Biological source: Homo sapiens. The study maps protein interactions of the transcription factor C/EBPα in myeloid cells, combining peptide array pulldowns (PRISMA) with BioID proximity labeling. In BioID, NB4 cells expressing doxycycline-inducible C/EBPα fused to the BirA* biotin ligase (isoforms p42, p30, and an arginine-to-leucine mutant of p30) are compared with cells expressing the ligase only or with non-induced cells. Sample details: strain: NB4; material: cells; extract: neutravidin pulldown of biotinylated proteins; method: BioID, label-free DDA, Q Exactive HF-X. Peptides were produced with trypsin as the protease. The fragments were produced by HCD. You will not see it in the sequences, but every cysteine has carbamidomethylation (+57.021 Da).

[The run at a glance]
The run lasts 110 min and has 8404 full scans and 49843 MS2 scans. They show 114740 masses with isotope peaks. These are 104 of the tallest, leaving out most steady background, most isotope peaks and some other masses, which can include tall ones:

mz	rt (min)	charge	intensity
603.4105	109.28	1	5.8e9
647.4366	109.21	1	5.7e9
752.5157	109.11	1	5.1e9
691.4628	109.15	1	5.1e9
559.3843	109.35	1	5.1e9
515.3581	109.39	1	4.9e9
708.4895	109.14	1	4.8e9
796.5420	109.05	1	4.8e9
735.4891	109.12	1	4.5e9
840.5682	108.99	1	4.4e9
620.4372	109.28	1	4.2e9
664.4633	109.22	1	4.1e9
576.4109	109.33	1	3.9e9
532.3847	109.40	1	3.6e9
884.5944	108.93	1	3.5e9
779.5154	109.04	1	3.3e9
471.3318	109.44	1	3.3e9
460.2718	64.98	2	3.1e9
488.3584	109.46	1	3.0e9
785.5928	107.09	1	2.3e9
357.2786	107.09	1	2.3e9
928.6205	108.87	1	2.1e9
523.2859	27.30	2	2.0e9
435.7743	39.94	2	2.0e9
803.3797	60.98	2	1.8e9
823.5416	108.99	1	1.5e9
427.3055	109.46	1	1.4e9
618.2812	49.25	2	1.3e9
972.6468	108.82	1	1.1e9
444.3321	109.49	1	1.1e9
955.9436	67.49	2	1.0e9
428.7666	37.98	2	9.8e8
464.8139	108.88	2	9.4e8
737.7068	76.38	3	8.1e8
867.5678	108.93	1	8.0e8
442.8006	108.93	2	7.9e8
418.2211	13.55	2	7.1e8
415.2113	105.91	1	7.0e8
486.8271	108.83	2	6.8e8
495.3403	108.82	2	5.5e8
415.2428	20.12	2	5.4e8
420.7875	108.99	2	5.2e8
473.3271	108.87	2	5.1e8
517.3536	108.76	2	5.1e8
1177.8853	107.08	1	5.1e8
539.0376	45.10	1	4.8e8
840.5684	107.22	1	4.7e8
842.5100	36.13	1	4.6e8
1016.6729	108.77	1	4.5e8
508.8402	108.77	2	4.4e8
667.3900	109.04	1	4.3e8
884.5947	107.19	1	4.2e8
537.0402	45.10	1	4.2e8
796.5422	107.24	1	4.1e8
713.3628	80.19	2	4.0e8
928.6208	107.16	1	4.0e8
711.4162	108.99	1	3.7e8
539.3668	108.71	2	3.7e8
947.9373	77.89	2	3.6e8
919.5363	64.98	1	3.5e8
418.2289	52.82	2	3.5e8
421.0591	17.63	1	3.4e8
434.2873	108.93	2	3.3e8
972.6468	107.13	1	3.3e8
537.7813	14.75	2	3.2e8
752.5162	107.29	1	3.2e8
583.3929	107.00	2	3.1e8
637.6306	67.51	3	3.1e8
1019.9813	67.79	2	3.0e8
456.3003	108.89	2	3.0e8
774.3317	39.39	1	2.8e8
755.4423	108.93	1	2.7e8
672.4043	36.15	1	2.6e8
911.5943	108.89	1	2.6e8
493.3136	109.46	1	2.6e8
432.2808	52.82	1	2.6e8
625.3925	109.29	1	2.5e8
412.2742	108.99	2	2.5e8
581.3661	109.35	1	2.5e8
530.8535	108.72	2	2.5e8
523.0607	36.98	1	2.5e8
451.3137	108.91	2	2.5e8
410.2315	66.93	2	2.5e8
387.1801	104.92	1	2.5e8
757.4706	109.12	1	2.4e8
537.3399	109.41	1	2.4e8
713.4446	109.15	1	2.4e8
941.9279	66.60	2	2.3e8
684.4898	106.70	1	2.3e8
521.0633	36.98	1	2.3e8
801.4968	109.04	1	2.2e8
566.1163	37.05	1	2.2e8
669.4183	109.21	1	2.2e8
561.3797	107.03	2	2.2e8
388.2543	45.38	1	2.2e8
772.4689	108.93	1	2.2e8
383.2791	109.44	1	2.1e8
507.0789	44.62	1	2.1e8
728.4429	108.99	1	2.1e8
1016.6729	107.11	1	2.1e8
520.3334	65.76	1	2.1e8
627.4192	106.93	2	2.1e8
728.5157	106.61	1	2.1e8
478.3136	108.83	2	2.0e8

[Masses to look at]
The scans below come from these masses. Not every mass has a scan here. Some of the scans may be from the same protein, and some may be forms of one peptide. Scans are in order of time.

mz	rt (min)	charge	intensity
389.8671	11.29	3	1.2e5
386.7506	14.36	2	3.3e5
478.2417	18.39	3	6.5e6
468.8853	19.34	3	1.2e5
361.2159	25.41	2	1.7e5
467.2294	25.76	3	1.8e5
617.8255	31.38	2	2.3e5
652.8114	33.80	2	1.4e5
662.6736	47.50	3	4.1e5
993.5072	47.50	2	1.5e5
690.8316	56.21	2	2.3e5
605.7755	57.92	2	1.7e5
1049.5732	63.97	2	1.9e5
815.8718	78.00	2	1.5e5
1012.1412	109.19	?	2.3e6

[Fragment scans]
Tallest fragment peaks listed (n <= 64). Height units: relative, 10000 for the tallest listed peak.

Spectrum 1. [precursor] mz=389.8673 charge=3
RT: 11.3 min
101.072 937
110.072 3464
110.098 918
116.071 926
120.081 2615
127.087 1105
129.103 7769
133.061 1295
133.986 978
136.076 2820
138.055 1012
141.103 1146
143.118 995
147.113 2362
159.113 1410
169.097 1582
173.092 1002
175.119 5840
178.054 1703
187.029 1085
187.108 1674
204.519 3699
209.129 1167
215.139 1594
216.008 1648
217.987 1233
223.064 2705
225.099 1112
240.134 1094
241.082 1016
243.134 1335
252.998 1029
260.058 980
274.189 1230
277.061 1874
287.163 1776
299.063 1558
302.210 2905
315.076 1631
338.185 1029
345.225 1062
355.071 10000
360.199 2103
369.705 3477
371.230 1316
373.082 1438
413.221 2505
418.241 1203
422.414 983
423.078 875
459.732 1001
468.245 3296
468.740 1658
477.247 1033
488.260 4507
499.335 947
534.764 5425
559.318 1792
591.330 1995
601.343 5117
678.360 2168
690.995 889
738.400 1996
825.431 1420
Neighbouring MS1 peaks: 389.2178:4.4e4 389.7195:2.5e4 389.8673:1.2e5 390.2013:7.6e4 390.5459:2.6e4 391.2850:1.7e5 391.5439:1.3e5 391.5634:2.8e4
Rank 1: VDQSHLQANR (secure, 99%)
Peak labels: y1 at 175.12, y3 at 360.20, y4 at 488.26, y5 at 601.34, y6 at 738.40, y6^2+ at 369.71, y7 at 825.43, y7^2+ at 413.22, y8^2+ at 477.25, y9^2+ at 534.76, y8-H2O^2+ at 468.25, y8-NH3^2+ at 468.74, a2 at 187.11, int. SHL at 338.19, imm. Q at 101.07, imm. H at 110.07

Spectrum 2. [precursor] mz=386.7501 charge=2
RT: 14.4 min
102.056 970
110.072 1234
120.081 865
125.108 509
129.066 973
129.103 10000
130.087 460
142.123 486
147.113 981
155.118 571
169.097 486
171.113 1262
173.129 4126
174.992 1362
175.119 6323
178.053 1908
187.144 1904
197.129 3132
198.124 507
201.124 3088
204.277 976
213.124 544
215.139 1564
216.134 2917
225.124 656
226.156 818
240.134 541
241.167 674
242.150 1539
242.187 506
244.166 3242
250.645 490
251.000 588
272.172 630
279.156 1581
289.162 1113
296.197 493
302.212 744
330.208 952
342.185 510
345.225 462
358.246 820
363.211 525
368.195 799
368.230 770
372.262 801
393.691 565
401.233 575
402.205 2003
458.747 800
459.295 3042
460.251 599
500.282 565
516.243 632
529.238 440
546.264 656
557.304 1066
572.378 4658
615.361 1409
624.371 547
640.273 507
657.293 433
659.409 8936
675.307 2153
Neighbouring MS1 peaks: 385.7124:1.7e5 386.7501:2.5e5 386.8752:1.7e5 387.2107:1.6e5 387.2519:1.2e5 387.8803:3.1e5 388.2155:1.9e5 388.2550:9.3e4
Rank 1: LSLSKPK (secure, 99%)
Peak labels: y1 at 147.11, y2 at 244.17, y3 at 372.26, y4 at 459.30, y5 at 572.38, y6 at 659.41, y6^2+ at 330.21, b2 at 201.12, y1-H2O at 129.10, y1-NH3 at 130.09, y2-H2O at 226.16, b3-H2O at 296.20, a2 at 173.13

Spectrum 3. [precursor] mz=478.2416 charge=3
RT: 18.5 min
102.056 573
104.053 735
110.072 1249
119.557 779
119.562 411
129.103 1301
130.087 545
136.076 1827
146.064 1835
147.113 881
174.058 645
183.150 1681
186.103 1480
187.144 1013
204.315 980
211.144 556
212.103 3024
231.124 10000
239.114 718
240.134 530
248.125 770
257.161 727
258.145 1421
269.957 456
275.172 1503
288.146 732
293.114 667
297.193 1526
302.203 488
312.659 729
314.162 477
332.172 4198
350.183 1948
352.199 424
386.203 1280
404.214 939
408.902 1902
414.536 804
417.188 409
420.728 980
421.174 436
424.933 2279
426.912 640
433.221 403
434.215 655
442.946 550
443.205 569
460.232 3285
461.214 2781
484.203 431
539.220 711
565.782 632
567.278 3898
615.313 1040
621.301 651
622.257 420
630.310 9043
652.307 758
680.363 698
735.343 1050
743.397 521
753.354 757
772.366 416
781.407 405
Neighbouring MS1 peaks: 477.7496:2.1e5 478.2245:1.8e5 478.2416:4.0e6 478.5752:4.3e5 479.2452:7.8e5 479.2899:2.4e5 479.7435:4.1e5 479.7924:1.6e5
Rank 1: ITHNGETLYEQK (secure, 99%)
Peak labels: y1 at 147.11, y2 at 275.17, y3 at 404.21, y4 at 567.28, y5 at 680.36, y6 at 781.41, b3 at 352.20, b6 at 652.31, b7 at 753.35, y1-H2O at 129.10, y1-NH3 at 130.09, y2-H2O at 257.16, y2-NH3 at 258.15, y3-H2O at 386.20, y5-NH3^2+ at 332.17, b7-H2O at 735.34, a2 at 187.14, int. YEQ at 421.17, imm. E at 102.06, imm. H at 110.07, imm. Y at 136.08

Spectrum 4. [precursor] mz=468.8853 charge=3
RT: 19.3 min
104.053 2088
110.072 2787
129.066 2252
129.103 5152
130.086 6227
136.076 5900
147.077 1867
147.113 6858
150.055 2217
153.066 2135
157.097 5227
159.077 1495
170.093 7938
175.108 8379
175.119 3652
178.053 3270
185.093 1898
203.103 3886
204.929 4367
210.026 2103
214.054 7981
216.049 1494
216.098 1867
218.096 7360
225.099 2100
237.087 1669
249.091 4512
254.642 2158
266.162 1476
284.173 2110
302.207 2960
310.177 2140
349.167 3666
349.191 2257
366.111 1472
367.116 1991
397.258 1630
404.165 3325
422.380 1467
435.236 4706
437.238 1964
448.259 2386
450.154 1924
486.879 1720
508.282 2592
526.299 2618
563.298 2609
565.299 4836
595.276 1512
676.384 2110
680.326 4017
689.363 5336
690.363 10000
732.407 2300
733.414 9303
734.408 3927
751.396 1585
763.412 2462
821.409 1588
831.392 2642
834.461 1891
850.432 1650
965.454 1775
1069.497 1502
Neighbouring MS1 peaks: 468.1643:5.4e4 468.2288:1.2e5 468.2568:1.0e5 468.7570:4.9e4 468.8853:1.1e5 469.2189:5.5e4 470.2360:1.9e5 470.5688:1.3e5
Rank 1: TNSHDGLDGPTYK (secure, 99%)
Peak labels: y1 at 147.11, y2 at 310.18, y4 at 508.28, y4^2+ at 254.64, y5 at 565.30, y6 at 680.33, y8 at 850.43, y9 at 965.45, y11^2+ at 595.28, b2 at 216.10, y1-H2O at 129.10, y1-NH3 at 130.09, y2-NH3^2+ at 147.08, imm. H at 110.07, imm. Y at 136.08

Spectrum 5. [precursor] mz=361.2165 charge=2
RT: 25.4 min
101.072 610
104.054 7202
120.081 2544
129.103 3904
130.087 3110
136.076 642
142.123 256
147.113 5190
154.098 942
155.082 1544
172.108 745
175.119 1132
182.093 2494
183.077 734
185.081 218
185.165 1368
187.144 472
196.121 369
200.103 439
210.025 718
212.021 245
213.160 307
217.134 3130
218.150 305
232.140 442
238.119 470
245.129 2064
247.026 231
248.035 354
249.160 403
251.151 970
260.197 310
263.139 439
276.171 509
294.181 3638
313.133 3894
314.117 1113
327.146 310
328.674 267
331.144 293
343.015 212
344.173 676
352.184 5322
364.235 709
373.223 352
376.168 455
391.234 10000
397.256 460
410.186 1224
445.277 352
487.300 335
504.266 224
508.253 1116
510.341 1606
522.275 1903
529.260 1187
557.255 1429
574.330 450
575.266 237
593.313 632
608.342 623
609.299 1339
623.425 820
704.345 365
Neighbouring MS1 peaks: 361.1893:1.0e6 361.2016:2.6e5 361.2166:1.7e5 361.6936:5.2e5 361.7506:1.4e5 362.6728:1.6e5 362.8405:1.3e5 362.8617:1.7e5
Rank 1: VPPPSPK (uncertain, 55%)
Peak labels: y1 at 147.11, b3 at 294.18, b4 at 391.23, y1-H2O at 129.10, y1-NH3 at 130.09, b3-H2O at 276.17, b4-H2O at 373.22

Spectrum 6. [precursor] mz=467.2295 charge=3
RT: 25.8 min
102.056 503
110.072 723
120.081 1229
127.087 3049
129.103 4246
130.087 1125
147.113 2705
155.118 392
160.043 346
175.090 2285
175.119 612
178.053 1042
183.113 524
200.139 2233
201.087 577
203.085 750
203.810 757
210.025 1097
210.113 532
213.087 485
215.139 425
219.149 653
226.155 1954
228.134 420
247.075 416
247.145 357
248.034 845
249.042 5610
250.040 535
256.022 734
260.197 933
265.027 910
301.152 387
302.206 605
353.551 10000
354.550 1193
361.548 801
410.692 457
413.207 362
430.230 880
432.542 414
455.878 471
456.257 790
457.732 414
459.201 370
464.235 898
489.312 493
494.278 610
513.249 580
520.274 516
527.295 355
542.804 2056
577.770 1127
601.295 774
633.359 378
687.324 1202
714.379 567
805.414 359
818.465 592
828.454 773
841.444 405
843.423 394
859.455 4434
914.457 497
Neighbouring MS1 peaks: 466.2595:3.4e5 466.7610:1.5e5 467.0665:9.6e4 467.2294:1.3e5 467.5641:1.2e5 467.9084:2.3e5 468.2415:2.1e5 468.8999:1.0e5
Rank 1: NLEEAELHSTEK (secure, 99%)
Peak labels: y1 at 147.11, y4 at 464.24, y5 at 601.30, y5^2+ at 301.15, y6 at 714.38, y7 at 843.42, y8 at 914.46, y8^2+ at 457.73, b2 at 228.13, y1-H2O at 129.10, y1-NH3 at 130.09, y7-H2O^2+ at 413.21, y9-H2O^2+ at 513.25, y10-H2O^2+ at 577.77, a2 at 200.14, imm. E at 102.06, imm. H at 110.07

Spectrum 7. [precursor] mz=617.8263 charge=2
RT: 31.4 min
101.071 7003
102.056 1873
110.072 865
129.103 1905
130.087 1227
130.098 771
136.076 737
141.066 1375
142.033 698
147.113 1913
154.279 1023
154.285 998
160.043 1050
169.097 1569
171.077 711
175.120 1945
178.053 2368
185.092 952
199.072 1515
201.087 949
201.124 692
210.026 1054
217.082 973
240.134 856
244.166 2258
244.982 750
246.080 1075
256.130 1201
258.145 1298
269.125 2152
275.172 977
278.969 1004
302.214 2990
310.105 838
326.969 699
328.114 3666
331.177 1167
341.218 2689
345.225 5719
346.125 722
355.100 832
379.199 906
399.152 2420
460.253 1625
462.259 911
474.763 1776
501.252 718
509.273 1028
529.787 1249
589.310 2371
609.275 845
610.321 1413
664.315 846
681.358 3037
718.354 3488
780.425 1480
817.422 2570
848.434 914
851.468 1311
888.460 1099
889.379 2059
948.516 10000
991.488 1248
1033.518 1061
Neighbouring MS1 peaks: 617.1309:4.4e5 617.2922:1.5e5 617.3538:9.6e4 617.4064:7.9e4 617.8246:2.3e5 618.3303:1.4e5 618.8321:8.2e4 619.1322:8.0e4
Rank 1: ASQPAVATSFQK (secure, 99%)
Peak labels: y1 at 147.11, y2 at 275.17, y4 at 509.27, y5 at 610.32, y6 at 681.36, y7 at 780.43, y8 at 851.47, y9 at 948.52, y9^2+ at 474.76, y1-H2O at 129.10, y1-NH3 at 130.09, y2-NH3 at 258.15, y10-H2O^2+ at 529.79, b2-H2O at 141.07, b3-H2O at 269.13, imm. Q at 101.07
Another precursor seems to contribute: ESEAVEWQQK/2 at m/z 617.29, with b2 at 217.08, b3 at 346.13, y4 at 589.31, y5 at 718.35, y6 at 817.42, y7 at 888.46

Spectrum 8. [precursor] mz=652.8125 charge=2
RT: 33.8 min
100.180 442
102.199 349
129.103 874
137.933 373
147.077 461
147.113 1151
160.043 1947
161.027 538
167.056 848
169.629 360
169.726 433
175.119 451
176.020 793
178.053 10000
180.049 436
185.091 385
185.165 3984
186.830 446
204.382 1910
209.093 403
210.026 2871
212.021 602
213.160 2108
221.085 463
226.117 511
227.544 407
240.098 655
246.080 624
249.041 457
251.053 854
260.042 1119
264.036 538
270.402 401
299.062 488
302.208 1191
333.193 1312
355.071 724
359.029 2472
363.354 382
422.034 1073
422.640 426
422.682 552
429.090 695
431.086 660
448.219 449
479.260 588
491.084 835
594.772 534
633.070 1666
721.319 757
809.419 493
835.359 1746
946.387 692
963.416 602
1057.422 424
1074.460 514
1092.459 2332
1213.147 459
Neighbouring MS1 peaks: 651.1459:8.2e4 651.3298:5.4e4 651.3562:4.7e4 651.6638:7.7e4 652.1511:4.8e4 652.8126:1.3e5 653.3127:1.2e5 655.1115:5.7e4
Rank 1: LVEQNGTDDWK (secure, 99%)
Peak labels: y1 at 147.11, y2 at 333.19, y3 at 448.22, y6 at 721.32, y7 at 835.36, y8 at 963.42, y9 at 1092.46, b2 at 213.16, y1-H2O at 129.10, y8-NH3 at 946.39, y9-H2O at 1074.46, a2 at 185.17

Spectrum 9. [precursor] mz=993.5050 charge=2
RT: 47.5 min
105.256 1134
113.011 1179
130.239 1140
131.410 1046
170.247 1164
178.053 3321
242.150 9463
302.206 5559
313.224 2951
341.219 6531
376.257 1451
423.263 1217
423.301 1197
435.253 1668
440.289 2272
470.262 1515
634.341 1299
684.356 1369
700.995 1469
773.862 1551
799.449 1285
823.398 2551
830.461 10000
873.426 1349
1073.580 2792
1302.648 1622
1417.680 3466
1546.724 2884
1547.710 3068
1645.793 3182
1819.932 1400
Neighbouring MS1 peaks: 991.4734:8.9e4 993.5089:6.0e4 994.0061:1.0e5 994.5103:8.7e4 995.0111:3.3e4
Rank 1: GALVVEDNDSGVPVEETKK (secure, 99%)
Peak labels: y3 at 376.26, y5 at 634.34, y7 at 830.46, y10 at 1073.58, y12 at 1302.65, y13 at 1417.68, y14 at 1546.72, y14^2+ at 773.86, y15 at 1645.79, y15^2+ at 823.40, b3 at 242.15, b4 at 341.22, b5 at 440.29, b7 at 684.36, a4 at 313.22

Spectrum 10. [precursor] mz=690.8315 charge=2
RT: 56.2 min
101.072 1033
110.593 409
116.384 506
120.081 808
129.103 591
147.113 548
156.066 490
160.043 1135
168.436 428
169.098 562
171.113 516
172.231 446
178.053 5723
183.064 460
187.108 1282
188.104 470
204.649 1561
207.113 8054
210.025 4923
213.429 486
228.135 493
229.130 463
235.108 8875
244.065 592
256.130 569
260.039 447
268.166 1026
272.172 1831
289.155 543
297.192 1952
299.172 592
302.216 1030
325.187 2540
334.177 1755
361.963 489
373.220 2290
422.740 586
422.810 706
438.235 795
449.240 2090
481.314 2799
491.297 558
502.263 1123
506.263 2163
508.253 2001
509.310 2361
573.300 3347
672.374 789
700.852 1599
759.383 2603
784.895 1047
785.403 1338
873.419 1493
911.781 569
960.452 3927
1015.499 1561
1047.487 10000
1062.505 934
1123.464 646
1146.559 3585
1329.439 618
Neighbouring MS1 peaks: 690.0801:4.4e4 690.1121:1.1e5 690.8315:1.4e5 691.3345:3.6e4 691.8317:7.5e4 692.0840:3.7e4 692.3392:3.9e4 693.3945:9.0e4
Rank 1: SFVSSNWAETPR (secure, 99%)
Peak labels: y2 at 272.17, y3 at 373.22, y4 at 502.26, y5 at 573.30, y6 at 759.38, y7 at 873.42, y8 at 960.45, y9 at 1047.49, y10 at 1146.56, b2 at 235.11, b3 at 334.18, a2 at 207.11, int. VS-H2O at 169.10, int. VS at 187.11, imm. F at 120.08

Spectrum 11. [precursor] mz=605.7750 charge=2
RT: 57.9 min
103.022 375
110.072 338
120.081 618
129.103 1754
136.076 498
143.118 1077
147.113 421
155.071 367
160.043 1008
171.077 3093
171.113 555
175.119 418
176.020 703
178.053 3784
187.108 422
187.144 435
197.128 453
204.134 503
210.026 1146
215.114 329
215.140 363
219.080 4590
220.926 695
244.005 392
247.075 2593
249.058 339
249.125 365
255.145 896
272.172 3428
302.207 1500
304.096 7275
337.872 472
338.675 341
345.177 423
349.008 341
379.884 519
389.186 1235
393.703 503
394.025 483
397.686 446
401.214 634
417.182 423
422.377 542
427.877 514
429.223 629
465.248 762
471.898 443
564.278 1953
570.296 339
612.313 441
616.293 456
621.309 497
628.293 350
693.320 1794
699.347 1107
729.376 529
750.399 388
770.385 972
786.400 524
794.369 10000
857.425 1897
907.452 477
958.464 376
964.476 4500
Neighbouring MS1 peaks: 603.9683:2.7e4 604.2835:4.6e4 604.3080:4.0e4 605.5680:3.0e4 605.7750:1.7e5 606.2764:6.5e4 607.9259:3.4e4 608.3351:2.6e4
Rank 1: DMGITEYEPR (secure, 99%)
Peak labels: y1 at 175.12, y2 at 272.17, y3 at 401.21, y4 at 564.28, y5 at 693.32, y6 at 794.37, y6^2+ at 397.69, y7 at 907.45, y8 at 964.48, b2 at 247.08, b3 at 304.10, b4 at 417.18, y2-NH3 at 255.15, a2 at 219.08, a4 at 389.19, int. GI-CO at 143.12, int. GI at 171.11, int. IT-CO at 187.14, int. IT-H2O at 197.13, int. IT at 215.14, imm. Y at 136.08
Another precursor seems to contribute: KTDPSSLGATSASFNFGK/3 at m/z 605.64, with y1 at 147.11, y2 at 204.13, b3 at 345.18, y4 at 465.25, y5 at 612.31, b6 at 616.29, y6 at 699.35, b7 at 729.38, y7 at 770.39, b8 at 786.40, y9 at 958.46

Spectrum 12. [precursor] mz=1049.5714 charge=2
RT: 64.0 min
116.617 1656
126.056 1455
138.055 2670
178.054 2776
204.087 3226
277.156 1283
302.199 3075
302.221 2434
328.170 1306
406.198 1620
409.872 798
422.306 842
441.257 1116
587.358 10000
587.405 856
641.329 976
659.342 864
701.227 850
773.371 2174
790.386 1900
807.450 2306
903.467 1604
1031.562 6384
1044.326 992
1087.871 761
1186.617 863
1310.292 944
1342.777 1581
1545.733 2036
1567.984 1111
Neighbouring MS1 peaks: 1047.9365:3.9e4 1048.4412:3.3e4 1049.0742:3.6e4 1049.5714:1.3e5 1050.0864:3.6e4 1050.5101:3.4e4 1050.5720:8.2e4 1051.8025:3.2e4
Rank 1: no confident match

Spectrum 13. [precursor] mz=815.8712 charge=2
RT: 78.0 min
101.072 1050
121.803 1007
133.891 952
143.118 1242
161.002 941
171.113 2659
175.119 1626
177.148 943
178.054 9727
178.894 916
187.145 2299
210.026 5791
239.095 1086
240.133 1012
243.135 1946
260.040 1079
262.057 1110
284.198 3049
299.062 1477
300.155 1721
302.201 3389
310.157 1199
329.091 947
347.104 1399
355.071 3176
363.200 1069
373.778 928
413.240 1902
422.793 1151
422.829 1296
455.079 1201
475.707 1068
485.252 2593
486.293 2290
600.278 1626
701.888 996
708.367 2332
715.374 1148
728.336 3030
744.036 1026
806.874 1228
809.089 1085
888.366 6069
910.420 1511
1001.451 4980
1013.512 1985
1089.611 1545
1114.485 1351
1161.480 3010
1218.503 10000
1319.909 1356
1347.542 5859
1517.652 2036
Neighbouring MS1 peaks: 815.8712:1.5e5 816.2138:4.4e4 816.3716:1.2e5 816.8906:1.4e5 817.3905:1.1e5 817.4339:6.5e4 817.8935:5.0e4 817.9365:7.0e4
Rank 1: IGLEGCLCQDFYR (secure, 99%)
Peak labels: y1 at 175.12, y3 at 485.25, y4 at 600.28, y5 at 728.34, y6 at 888.37, y7 at 1001.45, y8 at 1161.48, y9 at 1218.50, y10 at 1347.54, y12 at 1517.65, b2 at 171.11, b3 at 284.20, b4 at 413.24, a2 at 143.12, parent-H2O^2+ at 806.87, int. LE at 243.14, int. GLE at 300.16, int. EGC-H2O at 329.09, int. EGC at 347.10, imm. Q at 101.07

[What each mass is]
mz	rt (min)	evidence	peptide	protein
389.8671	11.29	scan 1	VDQSHLQANR	ZNF121
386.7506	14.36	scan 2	LSLSKPK	BLM
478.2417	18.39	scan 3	ITHNGETLYEQK	ZNF121
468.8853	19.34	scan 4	TNSHDGLDGPTYK	PSME3
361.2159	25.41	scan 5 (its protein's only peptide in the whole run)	VPPPSPK (uncertain)	ATAD5, if the peptide is right (rests on one peptide)
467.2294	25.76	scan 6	NLEEAELHSTEK	BLM
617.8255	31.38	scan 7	ASQPAVATSFQK	MYB
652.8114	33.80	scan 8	LVEQNGTDDWK	MYB
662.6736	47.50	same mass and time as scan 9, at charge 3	GALVVEDNDSGVPVEETKK	PUS7
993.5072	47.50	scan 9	GALVVEDNDSGVPVEETKK	PUS7
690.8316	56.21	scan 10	SFVSSNWAETPR	BLM
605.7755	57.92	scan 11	DMGITEYEPR	TAF9 (or a close relative)
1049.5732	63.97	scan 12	not assigned	-
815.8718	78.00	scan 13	IGLEGCLCQDFYR	CPSF2
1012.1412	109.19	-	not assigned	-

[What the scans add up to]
- Scans 1 and 3: 2 peptides of Zinc finger protein 121 (ZNF121, P58317). These scans cover residues 98-119 of its 390 residues.
- Scans 2, 6 and 10: 3 peptides of RecQ-like DNA helicase BLM (BLM, P54132). These scans cover residues 25-31, 274-285 and 499-510 of its 1417 residues.
- Scans 7 and 8: 2 peptides of Transcriptional activator Myb (MYB, P10242). These scans cover residues 54-64 and 205-216 of its 640 residues.